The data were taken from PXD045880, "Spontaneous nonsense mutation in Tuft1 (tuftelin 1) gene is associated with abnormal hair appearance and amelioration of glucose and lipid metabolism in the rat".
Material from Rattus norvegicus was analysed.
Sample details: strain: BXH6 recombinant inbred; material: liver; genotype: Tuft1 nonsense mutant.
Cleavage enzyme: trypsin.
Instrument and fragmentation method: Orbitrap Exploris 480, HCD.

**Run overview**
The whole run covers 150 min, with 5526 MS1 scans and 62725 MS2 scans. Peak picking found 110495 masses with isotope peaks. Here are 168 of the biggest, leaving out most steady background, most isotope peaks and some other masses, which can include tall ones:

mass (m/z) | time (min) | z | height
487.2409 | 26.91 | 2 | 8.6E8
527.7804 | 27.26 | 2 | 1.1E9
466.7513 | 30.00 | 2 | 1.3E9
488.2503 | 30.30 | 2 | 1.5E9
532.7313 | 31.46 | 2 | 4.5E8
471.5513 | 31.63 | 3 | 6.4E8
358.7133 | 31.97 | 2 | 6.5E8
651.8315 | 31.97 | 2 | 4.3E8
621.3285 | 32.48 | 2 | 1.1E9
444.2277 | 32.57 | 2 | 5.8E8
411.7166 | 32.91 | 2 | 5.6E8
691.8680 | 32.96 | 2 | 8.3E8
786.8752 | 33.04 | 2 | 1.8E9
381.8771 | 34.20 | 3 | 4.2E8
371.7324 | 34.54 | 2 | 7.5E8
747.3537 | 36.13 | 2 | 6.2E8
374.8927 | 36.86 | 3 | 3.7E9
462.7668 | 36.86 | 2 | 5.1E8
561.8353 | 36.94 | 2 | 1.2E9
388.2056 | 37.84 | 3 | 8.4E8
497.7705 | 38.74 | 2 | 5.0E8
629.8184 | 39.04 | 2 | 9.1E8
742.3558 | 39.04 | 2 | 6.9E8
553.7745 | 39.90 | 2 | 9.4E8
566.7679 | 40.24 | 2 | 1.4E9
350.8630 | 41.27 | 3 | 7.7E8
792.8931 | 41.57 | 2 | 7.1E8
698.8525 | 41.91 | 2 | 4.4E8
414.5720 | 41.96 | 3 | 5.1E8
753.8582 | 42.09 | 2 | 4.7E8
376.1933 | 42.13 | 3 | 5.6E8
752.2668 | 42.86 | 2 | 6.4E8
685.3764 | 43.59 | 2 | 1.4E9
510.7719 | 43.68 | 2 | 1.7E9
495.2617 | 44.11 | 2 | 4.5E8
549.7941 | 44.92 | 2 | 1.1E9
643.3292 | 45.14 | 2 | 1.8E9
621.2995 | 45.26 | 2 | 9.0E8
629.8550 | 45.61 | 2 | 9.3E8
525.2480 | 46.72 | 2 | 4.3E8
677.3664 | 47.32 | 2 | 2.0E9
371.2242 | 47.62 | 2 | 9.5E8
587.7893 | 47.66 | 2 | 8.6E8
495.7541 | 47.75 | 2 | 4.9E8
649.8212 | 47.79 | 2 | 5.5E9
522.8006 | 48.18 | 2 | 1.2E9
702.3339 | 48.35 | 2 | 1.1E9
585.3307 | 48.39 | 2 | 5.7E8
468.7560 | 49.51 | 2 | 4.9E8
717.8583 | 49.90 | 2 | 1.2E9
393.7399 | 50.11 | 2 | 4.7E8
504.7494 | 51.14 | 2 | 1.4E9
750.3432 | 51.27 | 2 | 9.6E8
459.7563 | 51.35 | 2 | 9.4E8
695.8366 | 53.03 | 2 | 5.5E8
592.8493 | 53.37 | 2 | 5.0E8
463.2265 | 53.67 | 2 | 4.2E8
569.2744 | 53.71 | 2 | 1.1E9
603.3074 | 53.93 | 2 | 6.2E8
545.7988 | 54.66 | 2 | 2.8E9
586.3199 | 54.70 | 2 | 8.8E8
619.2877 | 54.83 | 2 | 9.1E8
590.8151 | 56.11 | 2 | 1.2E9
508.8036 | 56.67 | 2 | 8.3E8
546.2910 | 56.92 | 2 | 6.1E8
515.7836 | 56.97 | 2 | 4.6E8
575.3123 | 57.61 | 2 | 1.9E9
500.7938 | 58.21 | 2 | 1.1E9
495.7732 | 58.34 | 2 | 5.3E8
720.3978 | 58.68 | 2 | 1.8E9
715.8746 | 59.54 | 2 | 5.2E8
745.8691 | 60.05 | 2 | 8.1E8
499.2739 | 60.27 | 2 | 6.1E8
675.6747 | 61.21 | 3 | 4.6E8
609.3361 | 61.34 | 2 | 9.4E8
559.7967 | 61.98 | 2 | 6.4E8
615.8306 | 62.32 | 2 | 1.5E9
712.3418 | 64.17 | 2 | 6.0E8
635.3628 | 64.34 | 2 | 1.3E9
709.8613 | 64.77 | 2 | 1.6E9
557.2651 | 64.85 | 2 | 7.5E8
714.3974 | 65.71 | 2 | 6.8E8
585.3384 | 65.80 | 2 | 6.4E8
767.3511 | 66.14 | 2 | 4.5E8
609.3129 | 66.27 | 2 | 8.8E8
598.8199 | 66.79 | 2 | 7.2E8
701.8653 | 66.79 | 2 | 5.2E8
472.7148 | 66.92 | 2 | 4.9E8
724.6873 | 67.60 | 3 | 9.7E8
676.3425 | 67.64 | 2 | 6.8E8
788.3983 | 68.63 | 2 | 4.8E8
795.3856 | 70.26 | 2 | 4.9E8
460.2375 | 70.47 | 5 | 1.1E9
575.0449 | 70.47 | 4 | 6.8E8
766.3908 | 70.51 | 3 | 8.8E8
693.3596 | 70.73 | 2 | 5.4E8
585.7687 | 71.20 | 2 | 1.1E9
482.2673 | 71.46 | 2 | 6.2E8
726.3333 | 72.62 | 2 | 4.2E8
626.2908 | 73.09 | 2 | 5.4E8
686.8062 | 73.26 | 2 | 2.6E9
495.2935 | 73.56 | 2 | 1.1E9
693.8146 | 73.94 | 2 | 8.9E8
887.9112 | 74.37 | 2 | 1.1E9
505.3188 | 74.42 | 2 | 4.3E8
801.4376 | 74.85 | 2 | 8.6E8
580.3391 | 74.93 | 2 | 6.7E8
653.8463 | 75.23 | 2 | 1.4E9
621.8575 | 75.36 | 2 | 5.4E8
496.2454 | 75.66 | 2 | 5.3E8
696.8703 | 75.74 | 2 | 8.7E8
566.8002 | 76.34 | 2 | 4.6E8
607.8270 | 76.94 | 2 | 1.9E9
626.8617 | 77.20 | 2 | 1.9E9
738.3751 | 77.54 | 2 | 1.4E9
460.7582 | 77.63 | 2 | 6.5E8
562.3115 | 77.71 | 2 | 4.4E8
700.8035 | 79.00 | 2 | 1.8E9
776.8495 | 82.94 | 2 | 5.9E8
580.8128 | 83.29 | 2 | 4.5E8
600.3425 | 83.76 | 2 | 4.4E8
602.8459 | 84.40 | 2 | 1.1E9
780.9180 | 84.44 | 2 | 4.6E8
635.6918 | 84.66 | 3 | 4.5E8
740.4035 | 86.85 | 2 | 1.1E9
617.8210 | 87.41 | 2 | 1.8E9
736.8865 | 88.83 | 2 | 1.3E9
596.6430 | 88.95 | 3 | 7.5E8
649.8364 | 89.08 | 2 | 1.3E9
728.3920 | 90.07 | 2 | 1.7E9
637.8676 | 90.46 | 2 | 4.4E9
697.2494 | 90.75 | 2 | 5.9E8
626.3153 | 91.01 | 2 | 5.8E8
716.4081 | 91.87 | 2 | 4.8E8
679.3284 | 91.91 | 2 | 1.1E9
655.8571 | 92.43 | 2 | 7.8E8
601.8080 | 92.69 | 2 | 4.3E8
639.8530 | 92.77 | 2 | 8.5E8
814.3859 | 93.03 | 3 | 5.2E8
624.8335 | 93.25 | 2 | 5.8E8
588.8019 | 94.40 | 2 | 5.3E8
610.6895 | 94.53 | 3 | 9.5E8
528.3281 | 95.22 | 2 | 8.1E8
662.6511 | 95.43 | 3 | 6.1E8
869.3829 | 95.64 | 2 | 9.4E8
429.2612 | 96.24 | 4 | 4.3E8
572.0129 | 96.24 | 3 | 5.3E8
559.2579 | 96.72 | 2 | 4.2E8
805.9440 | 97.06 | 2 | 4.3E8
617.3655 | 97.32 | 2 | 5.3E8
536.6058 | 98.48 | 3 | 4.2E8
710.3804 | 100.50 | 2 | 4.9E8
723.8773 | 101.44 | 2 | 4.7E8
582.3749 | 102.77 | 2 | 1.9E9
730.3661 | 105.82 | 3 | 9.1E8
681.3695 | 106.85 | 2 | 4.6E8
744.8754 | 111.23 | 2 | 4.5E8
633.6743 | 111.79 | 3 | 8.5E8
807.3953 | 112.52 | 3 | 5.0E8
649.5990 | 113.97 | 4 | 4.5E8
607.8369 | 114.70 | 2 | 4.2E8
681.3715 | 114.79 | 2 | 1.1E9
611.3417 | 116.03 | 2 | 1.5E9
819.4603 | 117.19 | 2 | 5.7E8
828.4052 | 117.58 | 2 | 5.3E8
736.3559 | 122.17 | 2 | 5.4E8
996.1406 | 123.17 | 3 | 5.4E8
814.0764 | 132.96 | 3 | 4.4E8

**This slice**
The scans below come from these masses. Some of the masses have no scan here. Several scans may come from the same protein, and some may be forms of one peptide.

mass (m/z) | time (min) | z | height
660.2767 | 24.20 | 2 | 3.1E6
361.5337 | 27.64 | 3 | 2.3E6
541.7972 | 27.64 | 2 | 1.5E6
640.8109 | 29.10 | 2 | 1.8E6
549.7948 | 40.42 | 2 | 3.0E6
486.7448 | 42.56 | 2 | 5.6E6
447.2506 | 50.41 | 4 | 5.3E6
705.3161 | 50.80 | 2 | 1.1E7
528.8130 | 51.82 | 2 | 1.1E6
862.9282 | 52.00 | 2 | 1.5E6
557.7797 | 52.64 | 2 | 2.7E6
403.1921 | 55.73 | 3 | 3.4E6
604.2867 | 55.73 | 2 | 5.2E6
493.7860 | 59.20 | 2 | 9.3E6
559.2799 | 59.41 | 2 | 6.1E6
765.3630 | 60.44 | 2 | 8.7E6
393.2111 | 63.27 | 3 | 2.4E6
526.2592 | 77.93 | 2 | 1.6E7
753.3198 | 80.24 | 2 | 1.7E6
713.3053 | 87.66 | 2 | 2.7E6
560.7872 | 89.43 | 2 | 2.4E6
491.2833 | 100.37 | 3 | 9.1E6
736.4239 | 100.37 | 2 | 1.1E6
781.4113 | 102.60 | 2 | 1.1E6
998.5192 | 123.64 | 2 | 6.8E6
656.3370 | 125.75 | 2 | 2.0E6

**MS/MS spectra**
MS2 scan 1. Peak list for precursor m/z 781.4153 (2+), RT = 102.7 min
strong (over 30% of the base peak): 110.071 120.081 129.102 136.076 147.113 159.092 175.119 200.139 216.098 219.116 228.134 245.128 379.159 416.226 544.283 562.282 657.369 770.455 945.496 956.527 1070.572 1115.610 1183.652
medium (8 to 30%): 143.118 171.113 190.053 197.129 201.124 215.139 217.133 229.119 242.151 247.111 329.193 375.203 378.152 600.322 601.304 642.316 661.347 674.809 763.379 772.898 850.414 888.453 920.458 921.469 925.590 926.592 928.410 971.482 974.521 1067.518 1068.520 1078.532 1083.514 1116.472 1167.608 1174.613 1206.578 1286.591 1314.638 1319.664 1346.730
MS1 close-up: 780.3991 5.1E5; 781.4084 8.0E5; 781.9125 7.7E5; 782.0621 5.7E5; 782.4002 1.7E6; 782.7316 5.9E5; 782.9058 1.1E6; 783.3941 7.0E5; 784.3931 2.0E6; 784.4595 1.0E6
Assigned peaks:
  175.119 y1 +R
  329.193 y3 +PG
  416.226 y4 +S
  544.283 y5 +Q
  657.369 y6 +L
  770.455 y7 +L
  956.527 y8 +W
  1070.572 y9 +N
  1183.652 y10 +L
  1346.730 y11 +Y
  216.098 b2 +NT
  379.159 b3 +Y
  772.898 precursor-NH3^2
  136.076 Imm-Y
  159.092 Imm-W
Assignment: NTYLNWLLQSPGR
Match probability: 0.99

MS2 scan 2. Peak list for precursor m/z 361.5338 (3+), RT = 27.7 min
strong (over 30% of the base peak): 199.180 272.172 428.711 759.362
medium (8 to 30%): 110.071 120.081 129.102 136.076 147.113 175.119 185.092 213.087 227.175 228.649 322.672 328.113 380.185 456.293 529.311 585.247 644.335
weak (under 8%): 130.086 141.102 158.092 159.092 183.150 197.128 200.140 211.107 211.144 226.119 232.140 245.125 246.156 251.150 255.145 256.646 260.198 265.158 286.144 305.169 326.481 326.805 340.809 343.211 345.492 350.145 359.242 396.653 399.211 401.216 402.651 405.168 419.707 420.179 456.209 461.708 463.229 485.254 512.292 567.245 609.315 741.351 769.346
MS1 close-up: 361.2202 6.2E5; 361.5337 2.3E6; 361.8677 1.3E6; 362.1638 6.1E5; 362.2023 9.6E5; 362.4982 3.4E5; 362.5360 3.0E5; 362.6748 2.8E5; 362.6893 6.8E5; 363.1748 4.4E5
Assigned peaks:
  175.119 y1 +R
  272.172 y2 +P
  401.216 y3 +E
  529.311 y4 +K
  265.158 y4^2
  644.335 y5 +D
  322.672 y5^2
  759.362 y6 +D
  380.185 y6^2
  428.711 y7^2 +P
  286.144 y7^3
  485.254 y8^2 +L
  227.175 b2 +LL
  158.092 y1-NH3
  255.145 y2-NH3
  256.646 y4-NH3^2
  741.351 y6-H2O
  419.707 y7-H2O^2
  199.180 a2
  183.150 int LP-CO
  185.092 int PD-CO
  211.144 int LP
  213.087 int PD
  328.113 int PDD
  456.209 int PDDK
Assignment: LLPDDKEPR
Match probability: 0.99

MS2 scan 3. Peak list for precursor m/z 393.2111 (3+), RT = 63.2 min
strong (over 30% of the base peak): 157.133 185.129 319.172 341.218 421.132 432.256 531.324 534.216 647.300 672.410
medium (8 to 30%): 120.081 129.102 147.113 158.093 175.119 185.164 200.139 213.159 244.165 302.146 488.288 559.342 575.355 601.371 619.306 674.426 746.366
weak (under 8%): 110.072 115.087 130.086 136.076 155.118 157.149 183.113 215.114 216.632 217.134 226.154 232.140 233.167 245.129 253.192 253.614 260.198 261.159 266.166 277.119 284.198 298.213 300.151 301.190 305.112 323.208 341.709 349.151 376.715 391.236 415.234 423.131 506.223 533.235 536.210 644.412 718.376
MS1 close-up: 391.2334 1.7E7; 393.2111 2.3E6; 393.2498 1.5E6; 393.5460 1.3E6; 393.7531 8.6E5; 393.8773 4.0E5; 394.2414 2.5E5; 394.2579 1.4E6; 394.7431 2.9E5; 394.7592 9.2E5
Assigned peaks:
  175.119 y1 +R
  232.140 y2 +G
  319.172 y3 +S
  432.256 y4 +I
  216.632 y4^2
  531.324 y5 +V
  266.166 y5^2
  644.412 y6 +I
  421.132 b3 +RC(+45.99)D
  534.216 b4 +I
  647.300 b5 +I
  746.366 b6 +V
  158.093 y1-NH3
  215.114 y2-NH3
  302.146 y3-NH3
  415.234 y4-NH3
  506.223 a4
  619.306 a5
  718.376 a6
  185.164 int IV-CO
  213.159 int IV
Assignment: RC(+45.99)DIIVISGR
Match probability: 0.99

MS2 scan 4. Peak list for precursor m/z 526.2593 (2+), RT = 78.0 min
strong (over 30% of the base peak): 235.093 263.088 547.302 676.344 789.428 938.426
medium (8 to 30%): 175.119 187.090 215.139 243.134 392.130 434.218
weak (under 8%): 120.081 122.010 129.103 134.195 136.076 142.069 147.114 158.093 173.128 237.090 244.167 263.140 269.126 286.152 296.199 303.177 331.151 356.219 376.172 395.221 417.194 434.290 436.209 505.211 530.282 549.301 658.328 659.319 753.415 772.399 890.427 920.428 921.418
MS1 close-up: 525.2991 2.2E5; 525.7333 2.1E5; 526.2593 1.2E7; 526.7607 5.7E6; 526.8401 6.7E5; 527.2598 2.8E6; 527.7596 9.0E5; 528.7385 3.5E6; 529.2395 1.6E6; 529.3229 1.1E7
Assigned peaks:
  175.119 y1 +R
  303.177 y2 +Q
  434.218 y3 +M
  547.302 y4 +I
  676.344 y5 +E
  789.428 y6 +L
  395.221 y6^2
  938.426 y7 +C(+45.99)
  263.088 b2 +IC(+45.99)
  376.172 b3 +L
  505.211 b4 +E
  158.093 y1-NH3
  286.152 y2-NH3
  417.194 y3-NH3
  658.328 y5-H2O
  659.319 y5-NH3
  772.399 y6-NH3
  235.093 a2
  215.139 int LE-CO
  243.134 int LE
  356.219 int LEI
  392.130 int C(+45.99)LE
Assignment: IC(+45.99)LEIMQR
Match probability: 0.99

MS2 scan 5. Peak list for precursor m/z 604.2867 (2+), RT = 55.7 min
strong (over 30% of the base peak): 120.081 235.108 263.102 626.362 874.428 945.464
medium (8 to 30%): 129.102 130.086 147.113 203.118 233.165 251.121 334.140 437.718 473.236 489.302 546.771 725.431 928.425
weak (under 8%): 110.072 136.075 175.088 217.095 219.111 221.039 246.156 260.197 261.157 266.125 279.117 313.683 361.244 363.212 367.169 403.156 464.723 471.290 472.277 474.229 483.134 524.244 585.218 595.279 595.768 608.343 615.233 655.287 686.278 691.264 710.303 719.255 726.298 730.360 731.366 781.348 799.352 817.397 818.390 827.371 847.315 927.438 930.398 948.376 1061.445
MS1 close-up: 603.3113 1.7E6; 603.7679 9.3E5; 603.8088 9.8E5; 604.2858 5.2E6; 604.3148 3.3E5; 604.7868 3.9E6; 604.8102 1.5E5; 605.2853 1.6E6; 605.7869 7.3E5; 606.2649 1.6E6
Assigned peaks:
  147.113 y1 +K
  260.197 y2 +L
  361.244 y3 +T
  489.302 y4 +Q
  626.362 y5 +H
  313.683 y5^2
  725.431 y6 +V
  874.428 y7 +C(+45.99)
  437.718 y7^2
  945.464 y8 +A
  473.236 y8^2
  546.771 y9^2 +F
  263.102 b2 +DF
  334.140 b3 +A
  483.134 b4 +C(+45.99)
  847.315 b7 +VHQ
  948.376 b8 +T
  1061.445 b9 +L
  129.102 y1-H2O
  130.086 y1-NH3
  471.290 y4-H2O
  472.277 y4-NH3
  464.723 y8-NH3^2
  235.108 a2
  595.279 precursor-H2O^2
  595.768 precursor-NH3^2
  219.111 int FA
  221.039 int AC(+45.99)
  266.125 int HQ
  367.169 int HQT
  110.072 Imm-H
  120.081 Imm-F
Assignment: DFAC(+45.99)VHQTLK
Match probability: 0.99

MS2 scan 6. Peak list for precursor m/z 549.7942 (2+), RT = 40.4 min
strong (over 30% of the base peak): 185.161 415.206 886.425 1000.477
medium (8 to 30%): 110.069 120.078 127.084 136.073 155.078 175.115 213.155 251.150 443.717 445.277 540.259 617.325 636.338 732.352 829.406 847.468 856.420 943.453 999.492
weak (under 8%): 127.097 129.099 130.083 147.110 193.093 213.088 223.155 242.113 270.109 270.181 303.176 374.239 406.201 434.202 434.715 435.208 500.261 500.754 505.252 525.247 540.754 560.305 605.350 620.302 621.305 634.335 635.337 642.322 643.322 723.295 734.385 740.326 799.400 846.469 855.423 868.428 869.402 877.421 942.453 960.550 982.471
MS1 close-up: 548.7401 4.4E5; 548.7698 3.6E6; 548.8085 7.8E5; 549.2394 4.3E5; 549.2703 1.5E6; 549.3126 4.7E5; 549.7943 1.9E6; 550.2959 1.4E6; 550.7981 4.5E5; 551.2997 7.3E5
Assigned peaks:
  374.239 y3 +NLK
  445.277 y4 +A
  560.305 y5 +D
  617.325 y6 +G
  732.352 y7 +D
  829.406 y8 +P
  415.206 y8^2
  886.425 y9 +G
  443.717 y9^2
  500.261 y10^2 +L
  270.181 b3 +VLG
  406.201 y8-H2O^2
  869.402 y9-NH3
  434.715 y9-H2O^2
  435.208 y9-NH3^2
  213.088 int PD
  270.109 int GPD
Assignment: VLGPDGDANLK
Match probability: 0.99

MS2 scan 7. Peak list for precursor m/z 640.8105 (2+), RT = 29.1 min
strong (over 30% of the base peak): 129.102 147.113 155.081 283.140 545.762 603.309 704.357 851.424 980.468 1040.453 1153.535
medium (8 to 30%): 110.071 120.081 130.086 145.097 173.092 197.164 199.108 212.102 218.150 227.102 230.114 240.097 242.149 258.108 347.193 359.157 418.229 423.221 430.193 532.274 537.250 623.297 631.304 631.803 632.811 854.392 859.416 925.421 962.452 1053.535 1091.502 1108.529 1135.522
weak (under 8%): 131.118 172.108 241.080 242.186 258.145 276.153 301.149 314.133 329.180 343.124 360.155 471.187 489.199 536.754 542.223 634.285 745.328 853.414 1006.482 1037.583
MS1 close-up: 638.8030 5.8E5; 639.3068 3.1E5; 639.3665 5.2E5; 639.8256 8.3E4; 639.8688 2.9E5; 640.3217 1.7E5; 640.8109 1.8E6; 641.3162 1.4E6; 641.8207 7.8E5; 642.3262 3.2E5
Assigned peaks:
  147.113 y1 +K
  218.150 y2 +A
  347.193 y3 +E
  418.229 y4 +A
  532.274 y5 +N
  603.309 y6 +A
  704.357 y7 +T
  851.424 y8 +F
  980.468 y9 +E
  1108.529 y10 +Q
  173.092 b2 +AT
  301.149 b3 +Q
  430.193 b4 +E
  129.102 y1-H2O
  130.086 y1-NH3
  329.180 y3-H2O
  962.452 y9-H2O
  1091.502 y10-NH3
  545.762 y10-H2O^2
  155.081 b2-H2O
  283.140 b3-H2O
  145.097 a2
  631.803 precursor-H2O^2
  212.102 int TQ-H2O
  230.114 int TQ
  240.097 int QE-H2O
  258.108 int QE
  359.157 int TQE
  120.081 Imm-F
Assignment: ATQEFTANAEAK
Match probability: 0.99
Apparently also in the isolation window: KIDASQTDFEK, charge 2, m/z 641.32; its peaks: b2 242.186, y2 276.153, y3 423.221, y7 854.392, b8 859.416, y8 925.421, b9 1006.482, y9 1040.453, b10 1135.522, y10 1153.535

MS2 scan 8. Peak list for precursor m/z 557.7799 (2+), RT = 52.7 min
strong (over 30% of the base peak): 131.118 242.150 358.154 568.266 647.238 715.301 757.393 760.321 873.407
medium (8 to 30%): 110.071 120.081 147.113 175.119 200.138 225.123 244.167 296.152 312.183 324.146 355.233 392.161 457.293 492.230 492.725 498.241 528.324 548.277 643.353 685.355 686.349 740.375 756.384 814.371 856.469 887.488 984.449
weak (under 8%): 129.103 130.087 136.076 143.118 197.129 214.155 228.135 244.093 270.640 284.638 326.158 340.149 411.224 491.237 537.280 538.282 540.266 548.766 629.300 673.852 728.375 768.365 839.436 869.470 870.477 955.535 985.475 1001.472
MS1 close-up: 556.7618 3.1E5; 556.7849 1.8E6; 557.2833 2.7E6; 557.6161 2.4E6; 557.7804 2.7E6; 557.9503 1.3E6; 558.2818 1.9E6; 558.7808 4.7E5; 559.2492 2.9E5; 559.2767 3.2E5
Assigned peaks:
  175.119 y1 +R
  498.241 y4 +GEH
  647.238 y5 +C(+45.99)
  760.321 y6 +L
  873.407 y7 +L
  1001.472 y8 +Q
  242.150 b2 +LQ
  355.233 b3 +L
  984.449 y8-NH3
  492.230 y8-H2O^2
  492.725 y8-NH3^2
  225.123 b2-NH3
  214.155 a2
  110.071 Imm-H
Assignment: LQLLC(+45.99)GEHR
Match probability: 0.99
Apparently also in the isolation window: HWPFM(+15.99)VVNDAGRPK, charge 3, m/z 557.28; its peaks: y1 147.113, y2 244.167, b2 324.146, y5 528.324, b4 568.266, y6 643.353, b5 715.301, y7 757.393, b6 814.371, y8 856.469, y9 955.535

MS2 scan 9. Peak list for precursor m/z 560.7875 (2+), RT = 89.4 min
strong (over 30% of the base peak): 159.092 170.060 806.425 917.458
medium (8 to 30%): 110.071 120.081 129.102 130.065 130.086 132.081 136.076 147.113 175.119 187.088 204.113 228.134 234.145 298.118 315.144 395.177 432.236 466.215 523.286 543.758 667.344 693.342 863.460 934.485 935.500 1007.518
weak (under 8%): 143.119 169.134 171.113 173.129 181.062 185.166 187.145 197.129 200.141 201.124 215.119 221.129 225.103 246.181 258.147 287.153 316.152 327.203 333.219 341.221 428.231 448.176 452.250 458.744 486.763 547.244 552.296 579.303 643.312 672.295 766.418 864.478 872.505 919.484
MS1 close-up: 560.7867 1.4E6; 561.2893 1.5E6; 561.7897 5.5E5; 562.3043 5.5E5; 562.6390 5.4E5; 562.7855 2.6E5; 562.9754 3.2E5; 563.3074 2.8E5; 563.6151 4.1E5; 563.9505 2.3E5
Assigned peaks:
  147.113 y1 +K
  246.181 y2 +V
  395.177 y3 +C(+45.99)
  466.215 y4 +A
  579.303 y5 +I
  693.342 y6 +N
  806.425 y7 +I
  934.485 y8 +Q
  315.144 b2 +WQ
  428.231 b3 +I
  129.102 y1-H2O
  130.086 y1-NH3
  917.458 y8-NH3
  298.118 b2-NH3
  287.153 a2
  200.141 int IN-CO
  228.134 int IN
  341.221 int INI
  159.092 Imm-W
Assignment: WQINIAC(+45.99)VK
Match probability: 0.99

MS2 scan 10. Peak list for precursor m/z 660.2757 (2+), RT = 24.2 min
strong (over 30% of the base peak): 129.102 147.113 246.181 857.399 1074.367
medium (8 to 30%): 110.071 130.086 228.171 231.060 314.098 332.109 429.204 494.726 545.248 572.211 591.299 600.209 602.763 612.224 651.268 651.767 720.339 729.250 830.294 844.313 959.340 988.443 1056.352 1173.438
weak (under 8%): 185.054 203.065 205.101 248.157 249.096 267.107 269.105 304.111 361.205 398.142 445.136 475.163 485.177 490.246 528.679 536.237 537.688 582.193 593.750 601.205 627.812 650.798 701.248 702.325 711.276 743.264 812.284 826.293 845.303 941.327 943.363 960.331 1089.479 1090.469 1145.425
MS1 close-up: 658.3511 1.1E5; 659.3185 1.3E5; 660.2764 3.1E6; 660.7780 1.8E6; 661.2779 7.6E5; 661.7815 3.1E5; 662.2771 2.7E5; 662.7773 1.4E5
Assigned peaks:
  147.113 y1 +K
  246.181 y2 +V
  361.205 y3 +D
  490.246 y4 +E
  591.299 y5 +T
  720.339 y6 +E
  857.399 y7 +H
  429.204 y7^2
  988.443 y8 +M
  494.726 y8^2
  1089.479 y9 +T
  545.248 y9^2
  602.763 y10^2 +D
  231.060 b2 +DD
  332.109 b3 +T
  600.209 b5 +MH
  729.250 b6 +E
  830.294 b7 +T
  959.340 b8 +E
  1074.367 b9 +D
  537.688 b9^2
  1173.438 b10 +V
  129.102 y1-H2O
  130.086 y1-NH3
  228.171 y2-H2O
  702.325 y6-H2O
  536.237 y9-H2O^2
  593.750 y10-H2O^2
  314.098 b3-H2O
  445.136 b4-H2O
  582.193 b5-H2O
  812.284 b7-H2O
  941.327 b8-H2O
  1056.352 b9-H2O
  528.679 b9-H2O^2
  203.065 a2
  304.111 a3
  572.211 a5
  651.268 precursor-H2O^2
  651.767 precursor-NH3^2
  249.096 int HE-H2O
  267.107 int HE
  269.105 int MH
  110.071 Imm-H
Assignment: DDTMHETEDVK
Match probability: 0.99

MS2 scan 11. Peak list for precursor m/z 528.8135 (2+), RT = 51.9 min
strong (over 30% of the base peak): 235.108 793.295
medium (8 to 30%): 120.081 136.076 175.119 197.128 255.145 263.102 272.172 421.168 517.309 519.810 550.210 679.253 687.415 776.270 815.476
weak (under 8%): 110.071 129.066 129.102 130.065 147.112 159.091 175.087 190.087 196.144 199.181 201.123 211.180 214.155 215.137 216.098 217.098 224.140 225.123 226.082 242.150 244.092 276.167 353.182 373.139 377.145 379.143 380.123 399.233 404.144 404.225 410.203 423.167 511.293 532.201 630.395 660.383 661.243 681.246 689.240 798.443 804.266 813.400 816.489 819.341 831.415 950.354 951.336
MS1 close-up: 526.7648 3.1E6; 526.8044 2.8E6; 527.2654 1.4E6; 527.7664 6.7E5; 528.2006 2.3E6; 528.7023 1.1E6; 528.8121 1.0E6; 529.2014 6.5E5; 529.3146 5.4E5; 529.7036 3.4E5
Assigned peaks:
  175.119 y1 +R
  276.167 y2 +T
  404.225 y3 +Q
  517.309 y4 +L
  630.395 y5 +L
  687.415 y6 +G
  815.476 y7 +Q
  242.150 b2 +QL
  798.443 y7-NH3
  399.233 y7-H2O^2
  224.140 b2-H2O
  225.123 b2-NH3
  353.182 b3-NH3
  410.203 b4-NH3
  214.155 a2
  519.810 precursor-H2O^2
Assignment: QLQGLLQTR
Match probability: 0.99
Apparently also in the isolation window: DFNEEC(+45.99)PR, charge 2, m/z 528.20; its peaks: b2 263.102, y2 272.172, b3 377.145, y3 421.168, y4 550.210, y5 679.253, y6 793.295

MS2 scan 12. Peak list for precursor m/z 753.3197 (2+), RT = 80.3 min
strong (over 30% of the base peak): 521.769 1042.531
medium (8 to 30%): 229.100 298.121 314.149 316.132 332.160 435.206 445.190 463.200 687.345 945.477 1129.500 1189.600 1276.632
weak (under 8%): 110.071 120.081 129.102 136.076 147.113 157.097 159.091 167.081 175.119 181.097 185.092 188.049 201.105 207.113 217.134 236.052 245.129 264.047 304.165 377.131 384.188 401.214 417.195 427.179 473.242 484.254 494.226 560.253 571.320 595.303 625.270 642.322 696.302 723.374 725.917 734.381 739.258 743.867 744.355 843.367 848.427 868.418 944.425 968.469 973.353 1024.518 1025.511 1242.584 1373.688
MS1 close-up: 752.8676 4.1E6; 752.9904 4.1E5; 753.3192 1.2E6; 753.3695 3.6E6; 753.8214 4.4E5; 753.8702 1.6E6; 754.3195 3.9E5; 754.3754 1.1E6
Assigned peaks:
  147.113 y1 +K
  494.226 y4 +SEM
  625.270 y5 +M
  696.302 y6 +A
  843.367 y7 +F
  944.425 y8 +T
  1129.500 y10 +GQ
  1242.584 y11 +I
  264.047 b2 +NC(+45.99)
  377.131 b3 +I
  129.102 y1-H2O
  236.052 a2
  120.081 Imm-F
Assignment: NC(+45.99)IGQTFAMSEMK
Match probability: 0.90
Apparently also in the isolation window: MPSFPPNYGLPER, charge 2, m/z 752.87; its peaks: y1 175.119, b2 229.100, b3 316.132, y3 401.214, b4 463.200, b5 560.253, y5 571.320, y6 734.381, y7 848.427, y8 945.477, y9 1042.531, y10 1189.600, y11 1276.632, y12 1373.688

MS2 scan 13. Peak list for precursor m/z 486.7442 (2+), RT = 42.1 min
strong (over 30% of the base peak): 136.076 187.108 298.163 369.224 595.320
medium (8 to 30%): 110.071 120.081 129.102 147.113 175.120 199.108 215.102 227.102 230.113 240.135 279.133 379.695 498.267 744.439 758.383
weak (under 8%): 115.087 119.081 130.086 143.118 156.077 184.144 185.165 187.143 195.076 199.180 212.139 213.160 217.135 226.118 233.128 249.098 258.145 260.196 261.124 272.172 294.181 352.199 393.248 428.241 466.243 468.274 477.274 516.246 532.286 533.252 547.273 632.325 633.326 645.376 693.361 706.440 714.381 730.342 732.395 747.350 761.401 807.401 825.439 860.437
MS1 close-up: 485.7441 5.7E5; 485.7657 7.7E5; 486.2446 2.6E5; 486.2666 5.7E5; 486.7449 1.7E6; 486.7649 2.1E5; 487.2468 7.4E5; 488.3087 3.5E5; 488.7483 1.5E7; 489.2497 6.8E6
Assigned peaks:
  175.120 y1 +R
  272.172 y2 +P
  369.224 y3 +P
  498.267 y4 +E
  595.320 y5 +P
  298.163 y5^2
  758.383 y6 +Y
  379.695 y6^2
  215.102 b2 +DV
  352.199 y3-NH3
  187.108 a2
  199.108 int PE-CO
  227.102 int PE
  233.128 int YP-CO
  261.124 int YP
  136.076 Imm-Y
Assignment: DVYPEPPR
Match probability: 0.99

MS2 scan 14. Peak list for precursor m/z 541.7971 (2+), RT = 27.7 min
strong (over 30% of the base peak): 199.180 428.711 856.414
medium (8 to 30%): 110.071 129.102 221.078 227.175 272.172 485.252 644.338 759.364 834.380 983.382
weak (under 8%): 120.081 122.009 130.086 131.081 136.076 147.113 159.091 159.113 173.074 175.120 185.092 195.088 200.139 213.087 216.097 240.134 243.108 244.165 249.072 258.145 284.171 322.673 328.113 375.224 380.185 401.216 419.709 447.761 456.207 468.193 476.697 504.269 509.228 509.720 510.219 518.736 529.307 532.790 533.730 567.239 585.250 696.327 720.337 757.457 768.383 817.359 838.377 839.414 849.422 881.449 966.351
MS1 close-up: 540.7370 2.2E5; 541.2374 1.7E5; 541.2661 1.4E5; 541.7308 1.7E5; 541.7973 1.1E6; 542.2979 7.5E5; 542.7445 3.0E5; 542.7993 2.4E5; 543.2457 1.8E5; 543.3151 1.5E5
Same neutral mass as scan 2, in a different charge state and at about the same time. Recurring here: scan 2's y3, y4, y5, y5^2, y6, y6^2, y7^2 and y8^2.
Assigned peaks:
  175.120 y1 +R
  272.172 y2 +P
  401.216 y3 +E
  529.307 y4 +K
  644.338 y5 +D
  322.673 y5^2
  759.364 y6 +D
  380.185 y6^2
  856.414 y7 +P
  428.711 y7^2
  485.252 y8^2 +L
  227.175 b2 +LL
  419.709 y7-H2O^2
  199.180 a2
  532.790 precursor-H2O^2
  185.092 int PD-CO
  213.087 int PD
  240.134 int KE-H2O
  258.145 int KE
  328.113 int PDD
  456.207 int PDDK
  585.250 int PDDKE
Assignment: LLPDDKEPR
Match probability: 0.99

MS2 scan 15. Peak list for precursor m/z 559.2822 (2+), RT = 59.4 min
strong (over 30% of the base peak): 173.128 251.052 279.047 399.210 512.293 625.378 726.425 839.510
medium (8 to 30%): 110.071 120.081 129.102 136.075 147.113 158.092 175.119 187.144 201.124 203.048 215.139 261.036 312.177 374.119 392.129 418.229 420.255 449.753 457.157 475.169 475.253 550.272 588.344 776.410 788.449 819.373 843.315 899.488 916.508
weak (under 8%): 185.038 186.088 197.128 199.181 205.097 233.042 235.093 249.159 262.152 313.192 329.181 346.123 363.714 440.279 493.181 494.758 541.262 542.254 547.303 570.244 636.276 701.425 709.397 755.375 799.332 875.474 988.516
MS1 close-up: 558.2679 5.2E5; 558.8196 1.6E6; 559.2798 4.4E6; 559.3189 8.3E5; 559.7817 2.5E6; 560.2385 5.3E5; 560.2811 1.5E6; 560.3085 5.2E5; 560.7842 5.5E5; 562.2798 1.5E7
Assigned peaks:
  175.119 y1 +R
  312.177 y2 +H
  399.210 y3 +S
  512.293 y4 +L
  625.378 y5 +L
  313.192 y5^2
  726.425 y6 +T
  363.714 y6^2
  839.510 y7 +L
  420.255 y7^2
  988.516 y8 +C(+45.99)
  494.758 y8^2
  279.047 b2 +EC(+45.99)
  392.129 b3 +L
  493.181 b4 +T
  158.092 y1-NH3
  709.397 y6-NH3
  261.036 b2-H2O
  374.119 b3-H2O
  475.169 b4-H2O
  251.052 a2
  550.272 precursor-H2O^2
  187.144 int LT-CO
  197.128 int LT-H2O
  215.139 int LT
  110.071 Imm-H
Assignment: EC(+45.99)LTLLSHR
Match probability: 0.99
Apparently also in the isolation window: SLQSLLGPSSK, charge 2, m/z 558.82; its peaks: y1 147.113, b2 201.124, b3 329.181, y4 418.229, y5 475.253, y8 788.449, y9 916.508

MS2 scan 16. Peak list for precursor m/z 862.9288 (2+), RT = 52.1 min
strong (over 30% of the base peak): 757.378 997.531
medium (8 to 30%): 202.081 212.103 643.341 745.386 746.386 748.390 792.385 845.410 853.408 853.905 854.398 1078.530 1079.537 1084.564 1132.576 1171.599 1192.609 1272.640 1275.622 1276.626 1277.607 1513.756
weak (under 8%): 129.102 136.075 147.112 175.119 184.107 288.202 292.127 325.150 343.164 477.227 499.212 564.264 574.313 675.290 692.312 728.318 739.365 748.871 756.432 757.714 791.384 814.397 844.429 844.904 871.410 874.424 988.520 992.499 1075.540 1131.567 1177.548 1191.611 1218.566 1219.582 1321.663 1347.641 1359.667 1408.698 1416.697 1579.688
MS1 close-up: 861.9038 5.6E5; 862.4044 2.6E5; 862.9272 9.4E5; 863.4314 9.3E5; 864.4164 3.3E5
Assigned peaks:
  175.119 y1 +R
  288.202 y2 +I
  643.341 y5 +PEE
  756.432 y6 +I
  997.531 y9 +PGS
  1084.564 y10 +S
  1171.599 y11 +S
  1272.640 y12 +T
  1359.667 y13 +S
  1416.697 y14 +G
  1513.756 y15 +P
  757.378 y15^2
  814.397 y16^2 +N
  212.103 b2 +PN
  728.318 b8
  748.871 y15-NH3^2
  292.127 b3-NH3
  184.107 a2
  343.164 int PGST
Assignment: PNPGSTSSPGSIPEEIR
Match probability: 0.99

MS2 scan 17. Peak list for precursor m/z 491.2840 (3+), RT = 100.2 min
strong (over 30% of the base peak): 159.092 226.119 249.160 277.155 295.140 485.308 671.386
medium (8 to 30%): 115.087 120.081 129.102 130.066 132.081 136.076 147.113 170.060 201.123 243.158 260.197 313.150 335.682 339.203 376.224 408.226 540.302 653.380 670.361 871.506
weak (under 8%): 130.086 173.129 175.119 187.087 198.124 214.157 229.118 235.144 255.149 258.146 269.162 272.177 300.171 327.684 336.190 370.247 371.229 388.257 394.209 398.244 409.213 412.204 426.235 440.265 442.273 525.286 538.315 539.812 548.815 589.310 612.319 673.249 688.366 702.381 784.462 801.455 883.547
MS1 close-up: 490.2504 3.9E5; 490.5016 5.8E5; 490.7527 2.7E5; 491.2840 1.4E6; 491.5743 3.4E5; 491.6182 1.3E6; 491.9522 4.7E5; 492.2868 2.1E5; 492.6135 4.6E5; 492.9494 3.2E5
Assigned peaks:
  147.113 y1 +K
  260.197 y2 +I
  388.257 y3 +Q
  485.308 y4 +P
  243.158 y4^2
  671.386 y5 +W
  871.506 y7 +SL
  548.815 y9^2 +PQ
  277.155 b2 +LY
  376.224 b3 +V
  688.366 b6 +PQS
  801.455 b7 +L
  129.102 y1-H2O
  130.086 y1-NH3
  370.247 y3-H2O
  371.229 y3-NH3
  327.684 y5-NH3^2
  539.812 y9-H2O^2
  540.302 y9-NH3^2
  670.361 b6-H2O
  249.160 a2
  173.129 int SL-CO
  198.124 int PQ-CO
  201.123 int SL
  226.119 int PQ
  272.177 int LW-CO
  295.140 int PQS-H2O
  300.171 int LW
  313.150 int PQS
  339.203 int PQI
  426.235 int PQSL
  525.286 int LWPQ
  612.319 int PQSLW
  136.076 Imm-Y
  159.092 Imm-W
Assignment: LYVPQSLWPQIK
Match probability: 0.99

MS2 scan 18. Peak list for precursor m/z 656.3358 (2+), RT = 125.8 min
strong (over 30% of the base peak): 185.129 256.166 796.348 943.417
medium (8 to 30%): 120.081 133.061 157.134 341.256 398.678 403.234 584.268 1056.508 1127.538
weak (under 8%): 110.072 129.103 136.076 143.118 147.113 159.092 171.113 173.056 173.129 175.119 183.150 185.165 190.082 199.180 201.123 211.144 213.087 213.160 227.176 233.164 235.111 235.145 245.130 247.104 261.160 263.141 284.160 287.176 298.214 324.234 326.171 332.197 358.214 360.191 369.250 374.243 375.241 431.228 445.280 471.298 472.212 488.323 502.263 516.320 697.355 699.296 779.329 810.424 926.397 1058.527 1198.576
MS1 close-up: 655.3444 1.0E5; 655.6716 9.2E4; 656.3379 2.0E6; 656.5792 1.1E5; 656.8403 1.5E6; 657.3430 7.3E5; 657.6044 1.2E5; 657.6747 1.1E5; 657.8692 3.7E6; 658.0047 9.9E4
Assigned peaks:
  175.119 y1 +R
  584.268 y4 +LFC(+45.99)
  699.296 y5 +D
  796.348 y6 +P
  398.678 y6^2
  943.417 y7 +F
  472.212 y7^2
  1056.508 y8 +L
  1127.538 y9 +A
  1198.576 y10 +A
  185.129 b2 +LA
  256.166 b3 +A
  369.250 b4 +L
  516.320 b5 +F
  779.329 y6-NH3
  926.397 y7-NH3
  157.134 a2
  341.256 a4
  488.323 a5
  213.087 int PD
  233.164 int LF-CO
  245.130 int FP
  261.160 int LF
  326.171 int PDL
  332.197 int ALF
  358.214 int LFP
  403.234 int AALF
  120.081 Imm-F
Assignment: LAALFPDLFC(+45.99)R
Match probability: 0.99

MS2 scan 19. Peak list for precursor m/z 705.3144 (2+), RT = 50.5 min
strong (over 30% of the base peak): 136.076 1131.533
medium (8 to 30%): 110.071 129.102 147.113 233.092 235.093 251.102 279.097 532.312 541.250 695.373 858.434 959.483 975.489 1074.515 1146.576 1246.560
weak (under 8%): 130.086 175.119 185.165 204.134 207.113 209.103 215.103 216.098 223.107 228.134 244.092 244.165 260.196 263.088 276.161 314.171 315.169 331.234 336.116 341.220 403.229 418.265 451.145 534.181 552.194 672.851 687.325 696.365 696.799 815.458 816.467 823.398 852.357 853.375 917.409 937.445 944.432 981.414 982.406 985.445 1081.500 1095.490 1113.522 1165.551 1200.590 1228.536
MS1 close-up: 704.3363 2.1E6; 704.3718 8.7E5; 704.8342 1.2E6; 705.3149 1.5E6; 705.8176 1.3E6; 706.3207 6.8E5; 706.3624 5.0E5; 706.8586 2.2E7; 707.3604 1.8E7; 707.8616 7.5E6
Assigned peaks:
  147.113 y1 +K
  260.196 y2 +L
  331.234 y3 +A
  418.265 y4 +S
  532.312 y5 +N
  695.373 y6 +Y
  858.434 y7 +Y
  959.483 y8 +T
  1074.515 y9 +D
  1131.533 y10 +G
  1246.560 y11 +D
  279.097 b2 +YD
  336.116 b3 +G
  451.145 b4 +D
  552.194 b5 +T
  129.102 y1-H2O
  130.086 y1-NH3
  1113.522 y10-H2O
  1228.536 y11-H2O
  534.181 b5-H2O
  251.102 a2
  696.799 precursor-NH3^2
  136.076 Imm-Y
Assignment: YDGDTYYNSALK
Match probability: 0.99

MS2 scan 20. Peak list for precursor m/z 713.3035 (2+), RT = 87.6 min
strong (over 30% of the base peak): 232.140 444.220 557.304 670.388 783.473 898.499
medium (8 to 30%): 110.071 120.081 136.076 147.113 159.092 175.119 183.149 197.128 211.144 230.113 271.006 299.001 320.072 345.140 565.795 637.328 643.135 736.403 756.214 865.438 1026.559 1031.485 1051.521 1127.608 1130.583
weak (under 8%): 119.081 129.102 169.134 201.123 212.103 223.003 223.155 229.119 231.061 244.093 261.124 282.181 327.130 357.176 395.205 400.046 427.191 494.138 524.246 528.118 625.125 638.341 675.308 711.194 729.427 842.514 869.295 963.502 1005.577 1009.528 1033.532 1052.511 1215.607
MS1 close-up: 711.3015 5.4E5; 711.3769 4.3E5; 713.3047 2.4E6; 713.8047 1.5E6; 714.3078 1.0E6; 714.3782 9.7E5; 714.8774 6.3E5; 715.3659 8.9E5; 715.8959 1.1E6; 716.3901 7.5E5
Assigned peaks:
  175.119 y1 +R
  232.140 y2 +G
  444.220 y4 +PD
  557.304 y5 +L
  670.388 y6 +L
  783.473 y7 +I
  898.499 y8 +D
  1026.559 y9 +Q
  1127.608 y10 +T
  299.001 b2 +C(+45.99)C(+45.99)
  400.046 b3 +T
  643.135 b5 +QD
  756.214 b6 +I
  869.295 b7 +L
  427.191 y4-NH3
  1009.528 y9-NH3
  625.125 b5-H2O
  271.006 a2
  183.149 int LP-CO
  201.123 int DI-CO
  211.144 int LP
  212.103 int TQ-H2O
  229.119 int DI
  230.113 int TQ
  244.093 int QD
  327.130 int TQD-H2O
  345.140 int TQD
  357.176 int QDI
  494.138 int C(+45.99)TQD
Assignment: C(+45.99)C(+45.99)TQDILLPDGR
Match probability: 0.99
Apparently also in the isolation window: DDGSWEVIEGYR, charge 2, m/z 713.32; its peaks: b2 231.061, y3 395.205, y4 524.246, y5 637.328, y6 736.403, y7 865.438, y8 1051.521

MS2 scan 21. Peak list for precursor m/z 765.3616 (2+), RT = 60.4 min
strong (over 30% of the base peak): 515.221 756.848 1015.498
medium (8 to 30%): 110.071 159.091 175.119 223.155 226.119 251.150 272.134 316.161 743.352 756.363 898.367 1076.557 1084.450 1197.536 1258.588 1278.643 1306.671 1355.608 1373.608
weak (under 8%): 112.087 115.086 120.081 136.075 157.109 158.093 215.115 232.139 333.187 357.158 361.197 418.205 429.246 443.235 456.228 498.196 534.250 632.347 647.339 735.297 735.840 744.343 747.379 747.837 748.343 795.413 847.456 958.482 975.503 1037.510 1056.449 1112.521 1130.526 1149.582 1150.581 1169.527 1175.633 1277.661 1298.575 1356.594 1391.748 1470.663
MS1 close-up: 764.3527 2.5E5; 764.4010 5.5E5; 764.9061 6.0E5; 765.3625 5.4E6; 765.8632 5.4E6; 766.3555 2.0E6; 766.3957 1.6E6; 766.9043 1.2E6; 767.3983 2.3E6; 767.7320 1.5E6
Assigned peaks:
  175.119 y1 +R
  232.139 y2 +G
  333.187 y3 +T
  632.347 y5 +WI
  795.413 y6 +Y
  958.482 y7 +Y
  1015.498 y8 +G
  1130.526 y9 +D
  1258.588 y10 +Q
  1373.608 y11 +D
  272.134 b2 +RD
  515.221 b4 +QD
  735.297 b6 +GY
  898.367 b7 +Y
  1084.450 b8 +W
  1197.536 b9 +I
  1298.575 b10 +T
  1355.608 b11 +G
  157.109 y1-H2O
  158.093 y1-NH3
  215.115 y2-NH3
  316.161 y3-NH3
  429.246 y4-NH3
  1112.521 y9-H2O
  1356.594 y11-NH3
  498.196 b4-NH3
  1056.449 a8
  756.363 precursor-H2O^2
  756.848 precursor-NH3^2
  112.087 Imm-R-NH3
  136.075 Imm-Y
  159.091 Imm-W
Assignment: RDQDGYYWITGR
Match probability: 0.99

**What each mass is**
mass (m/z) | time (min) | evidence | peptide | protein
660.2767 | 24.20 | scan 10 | DDTMHETEDVK | Uqcrb
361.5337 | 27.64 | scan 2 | LLPDDKEPR | Cyp4f1
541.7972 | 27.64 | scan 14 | LLPDDKEPR | Cyp4f1
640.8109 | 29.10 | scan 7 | ATQEFTANAEAK | Npl
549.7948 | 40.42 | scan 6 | VLGPDGDANLK | Serping1
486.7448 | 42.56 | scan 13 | DVYPEPPR | Ndufb10
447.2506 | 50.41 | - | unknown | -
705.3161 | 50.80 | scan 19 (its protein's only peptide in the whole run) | YDGDTYYNSALK | Ig-like domain-containing protein (A0ABK0LP92) (rests on one peptide)
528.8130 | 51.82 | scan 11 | QLQGLLQTR | Minpp1
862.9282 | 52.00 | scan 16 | PNPGSTSSPGSIPEEIR | Skap2
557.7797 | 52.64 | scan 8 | LQLLC(+45.99)GEHR | Mtx1
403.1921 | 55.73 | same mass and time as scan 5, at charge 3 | DFAC(+45.99)VHQTLK | Serping1
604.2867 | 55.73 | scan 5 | DFAC(+45.99)VHQTLK | Serping1
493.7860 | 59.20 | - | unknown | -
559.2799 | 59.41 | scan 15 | EC(+45.99)LTLLSHR | Mtx1
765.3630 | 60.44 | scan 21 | RDQDGYYWITGR | Acss2
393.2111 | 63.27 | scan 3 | RC(+45.99)DIIVISGR | Hdlbp
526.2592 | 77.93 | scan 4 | IC(+45.99)LEIMQR | Hdlbp
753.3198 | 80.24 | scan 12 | NC(+45.99)IGQTFAMSEMK | Cyp4f1 (or a close relative)
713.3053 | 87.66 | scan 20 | C(+45.99)C(+45.99)TQDILLPDGR | Cyp4f1
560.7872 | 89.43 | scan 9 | WQINIAC(+45.99)VK | C4bpa
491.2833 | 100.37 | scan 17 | LYVPQSLWPQIK | Aldh4a1
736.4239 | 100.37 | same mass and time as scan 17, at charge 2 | LYVPQSLWPQIK | Aldh4a1
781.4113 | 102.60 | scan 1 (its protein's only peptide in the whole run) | NTYLNWLLQSPGR | Ig-like domain-containing protein (A0A8I6AAM9) (rests on one peptide)
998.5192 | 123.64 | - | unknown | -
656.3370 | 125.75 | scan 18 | LAALFPDLFC(+45.99)R | Minpp1

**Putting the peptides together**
- Scans 2, 12, 14 and 20: 3 peptides of Cytochrome P450 4F1 (Cyp4f1, P33274). These scans cover residues 401-412, 467-479 and 491-499 of its 524 residues. 1 of the peptides could also come from a close relative.
- Scans 3 and 4: 2 peptides of Vigilin (Hdlbp, Q9Z1A6). These scans cover residues 103-110 and 947-956 of its 1268 residues.
- Scans 5 and 6: 2 peptides of Plasma protease C1 inhibitor (Serping1, Q6P734). These scans cover residues 207-216 and 255-265 of its 504 residues.
- Scans 8 and 15: 2 peptides of Metaxin-1 (Mtx1, A0A0G2JU49). These scans cover residues 305-313 and 330-338 of its 472 residues.
- Scans 11 and 18: 2 peptides of Multiple inositol polyphosphate phosphatase 1 (Minpp1, O35217). These scans cover residues 104-112 and 155-165 of its 481 residues.